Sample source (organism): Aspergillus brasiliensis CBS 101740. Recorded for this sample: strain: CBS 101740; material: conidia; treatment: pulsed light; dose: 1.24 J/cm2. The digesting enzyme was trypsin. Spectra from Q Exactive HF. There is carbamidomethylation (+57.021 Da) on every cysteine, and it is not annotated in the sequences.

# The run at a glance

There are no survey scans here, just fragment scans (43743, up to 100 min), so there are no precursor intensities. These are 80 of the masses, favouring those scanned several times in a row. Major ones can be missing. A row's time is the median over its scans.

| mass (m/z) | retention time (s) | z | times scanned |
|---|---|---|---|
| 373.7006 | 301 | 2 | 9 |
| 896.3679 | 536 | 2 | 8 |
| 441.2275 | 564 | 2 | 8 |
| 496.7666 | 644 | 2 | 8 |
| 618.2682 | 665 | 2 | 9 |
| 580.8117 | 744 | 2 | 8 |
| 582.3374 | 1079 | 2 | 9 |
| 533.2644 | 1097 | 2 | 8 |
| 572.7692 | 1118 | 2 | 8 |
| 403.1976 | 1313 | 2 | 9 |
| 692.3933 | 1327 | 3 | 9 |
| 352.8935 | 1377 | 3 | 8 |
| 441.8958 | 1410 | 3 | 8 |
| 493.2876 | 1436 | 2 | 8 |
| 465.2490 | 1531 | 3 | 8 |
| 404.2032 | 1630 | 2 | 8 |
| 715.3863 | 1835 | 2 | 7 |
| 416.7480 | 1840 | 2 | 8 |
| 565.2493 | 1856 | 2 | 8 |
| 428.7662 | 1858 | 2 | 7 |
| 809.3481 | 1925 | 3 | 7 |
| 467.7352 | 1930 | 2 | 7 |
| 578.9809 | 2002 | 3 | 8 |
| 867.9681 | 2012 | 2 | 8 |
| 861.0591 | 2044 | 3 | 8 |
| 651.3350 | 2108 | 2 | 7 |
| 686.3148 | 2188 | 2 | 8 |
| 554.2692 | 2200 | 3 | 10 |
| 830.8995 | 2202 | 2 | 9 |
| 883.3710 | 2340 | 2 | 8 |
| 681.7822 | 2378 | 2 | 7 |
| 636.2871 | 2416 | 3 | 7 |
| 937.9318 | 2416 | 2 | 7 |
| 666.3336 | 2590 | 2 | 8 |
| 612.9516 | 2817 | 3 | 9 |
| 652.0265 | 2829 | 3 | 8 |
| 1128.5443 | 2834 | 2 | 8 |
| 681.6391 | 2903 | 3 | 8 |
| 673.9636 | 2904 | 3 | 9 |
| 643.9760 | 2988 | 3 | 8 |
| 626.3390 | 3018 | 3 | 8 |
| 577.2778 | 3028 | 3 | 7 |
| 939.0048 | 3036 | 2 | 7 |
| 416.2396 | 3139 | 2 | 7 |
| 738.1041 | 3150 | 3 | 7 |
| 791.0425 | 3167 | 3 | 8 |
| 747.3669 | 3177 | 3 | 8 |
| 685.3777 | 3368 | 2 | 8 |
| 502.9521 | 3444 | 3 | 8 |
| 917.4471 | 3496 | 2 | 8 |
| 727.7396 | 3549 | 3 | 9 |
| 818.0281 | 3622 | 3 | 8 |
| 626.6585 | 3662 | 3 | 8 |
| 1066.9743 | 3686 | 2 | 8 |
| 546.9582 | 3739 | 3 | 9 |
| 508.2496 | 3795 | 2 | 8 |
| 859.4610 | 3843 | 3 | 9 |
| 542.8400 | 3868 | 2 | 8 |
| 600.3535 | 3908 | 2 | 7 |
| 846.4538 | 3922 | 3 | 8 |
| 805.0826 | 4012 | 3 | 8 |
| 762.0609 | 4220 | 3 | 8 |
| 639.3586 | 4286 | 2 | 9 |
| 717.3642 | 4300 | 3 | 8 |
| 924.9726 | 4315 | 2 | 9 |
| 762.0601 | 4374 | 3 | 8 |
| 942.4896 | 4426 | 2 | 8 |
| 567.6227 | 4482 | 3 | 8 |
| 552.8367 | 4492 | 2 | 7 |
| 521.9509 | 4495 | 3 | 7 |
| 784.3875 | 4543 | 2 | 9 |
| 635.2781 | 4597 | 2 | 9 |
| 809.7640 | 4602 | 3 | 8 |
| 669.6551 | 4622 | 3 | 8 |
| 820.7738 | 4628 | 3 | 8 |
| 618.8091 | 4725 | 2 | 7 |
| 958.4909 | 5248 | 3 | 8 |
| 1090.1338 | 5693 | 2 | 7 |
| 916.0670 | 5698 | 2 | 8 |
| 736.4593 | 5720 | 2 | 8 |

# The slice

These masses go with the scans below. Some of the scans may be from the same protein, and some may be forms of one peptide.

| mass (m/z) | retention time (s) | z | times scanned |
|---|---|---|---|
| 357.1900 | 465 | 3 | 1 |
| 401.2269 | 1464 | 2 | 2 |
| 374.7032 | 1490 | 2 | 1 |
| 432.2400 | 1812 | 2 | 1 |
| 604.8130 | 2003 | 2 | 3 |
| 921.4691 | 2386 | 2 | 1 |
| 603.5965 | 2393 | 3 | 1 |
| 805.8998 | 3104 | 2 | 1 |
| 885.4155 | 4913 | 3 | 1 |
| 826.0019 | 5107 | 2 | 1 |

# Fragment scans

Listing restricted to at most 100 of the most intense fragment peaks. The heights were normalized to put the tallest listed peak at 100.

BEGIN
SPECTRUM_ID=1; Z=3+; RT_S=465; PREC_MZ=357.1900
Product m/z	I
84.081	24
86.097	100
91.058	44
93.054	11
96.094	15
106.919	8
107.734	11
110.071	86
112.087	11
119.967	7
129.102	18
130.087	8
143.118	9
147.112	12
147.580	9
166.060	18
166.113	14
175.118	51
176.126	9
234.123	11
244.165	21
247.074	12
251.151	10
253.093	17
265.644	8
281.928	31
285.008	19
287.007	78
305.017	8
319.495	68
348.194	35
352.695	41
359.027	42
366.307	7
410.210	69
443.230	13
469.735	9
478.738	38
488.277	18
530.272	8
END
Fragment ions: 175.118 -> y1+ | 166.113 -> y2++ | 352.695 -> y5++ | 410.210 -> y6++ | 478.738 -> y7++ | 319.495 -> y7+++ | 251.151 -> b2+ | 443.230 -> y3-NH3+ | 469.735 -> y7-H2O++ | 247.074 -> int(DM) | 253.093 -> int(HD) | 530.272 -> int(MIER) | 86.097 -> Imm-L/I | 110.071 -> Imm-H | 112.087 -> Imm-R-NH3
Peptide candidates: {"IHDMIERR": "95%"}
From: RNA helicase (ASPBRDRAFT_378472, A0A1L9UVV3)

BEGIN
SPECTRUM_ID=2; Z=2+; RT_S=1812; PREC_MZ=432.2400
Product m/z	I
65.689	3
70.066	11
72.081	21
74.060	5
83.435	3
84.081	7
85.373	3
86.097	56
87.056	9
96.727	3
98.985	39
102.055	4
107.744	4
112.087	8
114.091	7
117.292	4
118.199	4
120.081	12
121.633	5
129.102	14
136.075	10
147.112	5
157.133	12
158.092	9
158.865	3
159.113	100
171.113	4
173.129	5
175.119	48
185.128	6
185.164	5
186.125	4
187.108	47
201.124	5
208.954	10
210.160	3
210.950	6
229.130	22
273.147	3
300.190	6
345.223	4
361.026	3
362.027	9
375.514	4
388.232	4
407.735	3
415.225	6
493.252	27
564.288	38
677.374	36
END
Fragment ions: 175.119 -> y1+ | 493.252 -> y4+ | 564.288 -> y5+ | 677.374 -> y6+ | 187.108 -> b2+ | 300.190 -> b3+ | 158.092 -> y1-NH3+ | 159.113 -> a2+ | 157.133 -> int(LA-CO) | 185.128 -> int(LA) | 72.081 -> Imm-V | 86.097 -> Imm-L/I | 87.056 -> Imm-N | 112.087 -> Imm-R-NH3 | 120.081 -> Imm-F
Peptide candidates: {"SVLAGNFR": "95%"}
From: Cupin type-1 domain-containing protein (ASPBRDRAFT_132814, A0A1L9U9W3)

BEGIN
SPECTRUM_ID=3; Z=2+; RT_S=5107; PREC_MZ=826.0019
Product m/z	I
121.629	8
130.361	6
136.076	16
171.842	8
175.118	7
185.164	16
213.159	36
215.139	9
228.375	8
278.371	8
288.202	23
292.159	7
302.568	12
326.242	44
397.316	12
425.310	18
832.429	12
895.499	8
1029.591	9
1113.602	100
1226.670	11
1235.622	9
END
Fragment ions: 175.118 -> y1+ | 288.202 -> y2+ | 832.429 -> y8+ | 1113.602 -> y11+ | 213.159 -> b2+ | 326.242 -> b3+ | 425.310 -> b4+ | 185.164 -> a2+ | 397.316 -> a4+
Peptide candidates: {"VIIVIPAIPGFAGDLR": "90%"}
From: Phospholipase (ASPBRDRAFT_29331, A0A1L9ULB3)

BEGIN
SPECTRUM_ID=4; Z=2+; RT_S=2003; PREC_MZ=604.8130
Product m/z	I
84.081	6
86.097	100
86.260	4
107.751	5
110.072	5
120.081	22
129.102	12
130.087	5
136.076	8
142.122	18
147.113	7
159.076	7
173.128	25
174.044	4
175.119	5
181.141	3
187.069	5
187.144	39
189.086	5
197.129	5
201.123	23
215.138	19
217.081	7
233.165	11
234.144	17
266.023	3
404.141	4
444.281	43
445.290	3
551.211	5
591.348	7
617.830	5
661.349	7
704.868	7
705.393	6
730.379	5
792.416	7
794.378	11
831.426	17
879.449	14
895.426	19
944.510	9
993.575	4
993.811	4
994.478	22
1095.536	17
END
Fragment ions: 147.113 -> y1+ | 234.144 -> y2+ | 444.281 -> y4+ | 591.348 -> y5+ | 705.393 -> y6+ | 792.416 -> y7+ | 879.449 -> y8+ | 994.478 -> y9+ | 1095.536 -> y10+ | 215.138 -> b2+ | 129.102 -> y1-H2O+ | 130.087 -> y1-NH3+ | 197.129 -> b2-H2O+ | 187.144 -> a2+ | 173.128 -> int(IS-CO) | 189.086 -> int(TD-CO) | 201.123 -> int(IS) | 217.081 -> int(TD) | 404.141 -> int(DSSN) | 84.081 -> Imm-K-NH3 | 86.097 -> Imm-L/I | 120.081 -> Imm-F
Peptide candidates: {"ITDSSNFPISK": "99%"}
From: Cupin type-1 domain-containing protein (ASPBRDRAFT_132814, A0A1L9U9W3)

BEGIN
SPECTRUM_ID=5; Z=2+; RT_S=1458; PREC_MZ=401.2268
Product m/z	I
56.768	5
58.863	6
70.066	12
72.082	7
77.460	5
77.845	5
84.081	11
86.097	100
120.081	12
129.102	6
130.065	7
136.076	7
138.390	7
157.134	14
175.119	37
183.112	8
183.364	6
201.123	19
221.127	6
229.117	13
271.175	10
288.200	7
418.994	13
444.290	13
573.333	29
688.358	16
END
Fragment ions: 175.119 -> y1+ | 288.200 -> y2+ | 444.290 -> y4+ | 573.333 -> y5+ | 688.358 -> y6+ | 229.117 -> b2+ | 271.175 -> y2-NH3+ | 201.123 -> a2+ | 72.082 -> Imm-V | 86.097 -> Imm-L/I
Peptide candidates: {"LDEGVIR": "90%"}
From: Cupin type-1 domain-containing protein (ASPBRDRAFT_132814, A0A1L9U9W3)

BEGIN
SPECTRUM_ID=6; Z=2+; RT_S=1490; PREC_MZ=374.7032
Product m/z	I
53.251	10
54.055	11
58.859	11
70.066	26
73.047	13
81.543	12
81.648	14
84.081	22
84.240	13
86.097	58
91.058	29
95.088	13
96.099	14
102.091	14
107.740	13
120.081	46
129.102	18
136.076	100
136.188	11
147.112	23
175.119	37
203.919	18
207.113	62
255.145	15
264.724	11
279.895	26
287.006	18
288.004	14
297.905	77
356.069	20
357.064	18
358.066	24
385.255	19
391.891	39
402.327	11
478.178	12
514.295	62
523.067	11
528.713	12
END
Fragment ions: no assignments
Peptide candidates: no reliable match

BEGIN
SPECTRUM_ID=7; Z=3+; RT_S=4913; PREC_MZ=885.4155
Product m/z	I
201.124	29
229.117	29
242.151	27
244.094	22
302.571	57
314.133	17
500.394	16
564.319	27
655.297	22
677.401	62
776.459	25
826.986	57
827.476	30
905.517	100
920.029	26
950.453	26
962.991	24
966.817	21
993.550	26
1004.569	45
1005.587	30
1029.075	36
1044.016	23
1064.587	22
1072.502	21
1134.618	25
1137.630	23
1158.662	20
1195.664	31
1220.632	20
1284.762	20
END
Fragment ions: 564.319 -> y4+ | 677.401 -> y5+ | 776.459 -> y6+ | 905.517 -> y7+ | 1004.569 -> y8+ | 1072.502 -> b9+
Peptide candidates: {"NM(+15.99)GHFIENLSDDEEVEVLEIFR at M+3": "80%", "something unlisted": "20%"}
From: Cupin type-1 domain-containing protein (ASPBRDRAFT_132814, A0A1L9U9W3), if the peptide is right

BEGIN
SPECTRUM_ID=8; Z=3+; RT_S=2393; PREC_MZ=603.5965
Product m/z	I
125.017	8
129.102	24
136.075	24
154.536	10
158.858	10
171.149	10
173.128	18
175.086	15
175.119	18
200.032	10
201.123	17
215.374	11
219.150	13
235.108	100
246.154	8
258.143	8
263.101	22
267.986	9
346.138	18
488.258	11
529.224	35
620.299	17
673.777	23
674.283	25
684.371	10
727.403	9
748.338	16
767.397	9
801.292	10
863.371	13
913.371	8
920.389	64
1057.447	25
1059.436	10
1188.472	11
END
Fragment ions: 175.119 -> y1+ | 488.258 -> y4+ | 748.338 -> y6+ | 863.371 -> y7+ | 920.389 -> y8+ | 1057.447 -> y9+ | 529.224 -> y9++ | 1188.472 -> y10+ | 673.777 -> y12++ | 263.101 -> b2+ | 346.138 -> b3-H2O+ | 235.108 -> a2+ | 173.128 -> int(TV-CO) | 201.123 -> int(TV) | 258.143 -> int(VSA) | 674.283 -> y12++ M+1
Peptide candidates: {"DFTVSAMHGDMEQGQR": "99%"}
From: RNA helicase (ASPBRDRAFT_378472, A0A1L9UVV3)

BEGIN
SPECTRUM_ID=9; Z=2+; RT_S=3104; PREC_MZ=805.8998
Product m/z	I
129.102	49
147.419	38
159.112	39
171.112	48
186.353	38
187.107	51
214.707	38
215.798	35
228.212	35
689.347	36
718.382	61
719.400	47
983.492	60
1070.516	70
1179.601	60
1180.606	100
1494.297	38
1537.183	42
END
Fragment ions: 689.347 -> y6+ | 983.492 -> y8+ | 1070.516 -> y9+ | 171.112 -> b2+
Peptide candidates: {"VAAGGANSFFTVDAQR": "90%"}
From: Mitochondrial protein Fmp25 (ASPBRDRAFT_51792, A0A1L9UWX3)

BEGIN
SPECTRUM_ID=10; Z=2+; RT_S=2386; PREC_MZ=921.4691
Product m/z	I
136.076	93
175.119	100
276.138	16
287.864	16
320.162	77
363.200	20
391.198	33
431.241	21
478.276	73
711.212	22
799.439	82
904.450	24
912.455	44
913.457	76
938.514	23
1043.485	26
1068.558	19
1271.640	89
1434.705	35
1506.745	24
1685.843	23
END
Fragment ions: 175.119 -> y1+ | 431.241 -> y3+ | 799.439 -> y7+ | 478.276 -> y8++ | 1685.843 -> y14+ | 320.162 -> b3+ | 391.198 -> b4+ | 1043.485 -> b9+ | 938.514 -> y8-NH3+ | 1271.640 -> y11-NH3+ | 1434.705 -> y12-NH3+ | 912.455 -> precursor-H2O++ | 136.076 -> Imm-Y
Peptide candidates: {"GVYAYGFERPSAIQQR": "90%"}
From: RNA helicase (ASPBRDRAFT_378472, A0A1L9UVV3)

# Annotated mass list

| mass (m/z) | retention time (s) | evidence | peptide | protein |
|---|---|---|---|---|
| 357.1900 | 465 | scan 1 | IHDMIERR | RNA helicase (A0A1L9UVV3) |
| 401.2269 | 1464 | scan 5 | LDEGVIR | Cupin type-1 domain-containing protein (A0A1L9U9W3) |
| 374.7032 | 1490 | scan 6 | unassigned | - |
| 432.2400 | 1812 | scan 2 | SVLAGNFR | Cupin type-1 domain-containing protein (A0A1L9U9W3) |
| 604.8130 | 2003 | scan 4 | ITDSSNFPISK | Cupin type-1 domain-containing protein (A0A1L9U9W3) |
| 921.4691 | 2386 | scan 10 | GVYAYGFERPSAIQQR | RNA helicase (A0A1L9UVV3) |
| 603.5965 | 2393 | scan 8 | DFTVSAMHGDMEQGQR | RNA helicase (A0A1L9UVV3) |
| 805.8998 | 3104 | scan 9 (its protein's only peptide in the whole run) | VAAGGANSFFTVDAQR | Mitochondrial protein Fmp25 (A0A1L9UWX3) (rests on one peptide) |
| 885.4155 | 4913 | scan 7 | NM(+15.99)GHFIENLSDDEEVEVLEIFR at M+3 (uncertain) | Cupin type-1 domain-containing protein (A0A1L9U9W3), if the peptide is right |
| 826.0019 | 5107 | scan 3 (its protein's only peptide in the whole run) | VIIVIPAIPGFAGDLR | Phospholipase (A0A1L9ULB3) (rests on one peptide) |

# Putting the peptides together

- Scans 1, 8 and 10: 3 peptides of RNA helicase (ASPBRDRAFT_378472, A0A1L9UVV3). These scans cover residues 39-54, 120-127 and 254-269 of its 364 residues.
- Scans 2, 4 and 5: 3 peptides of Cupin type-1 domain-containing protein (ASPBRDRAFT_132814, A0A1L9U9W3). These scans cover residues 153-159, 246-253 and 312-322 of its 457 residues. Scan 7 may belong here too.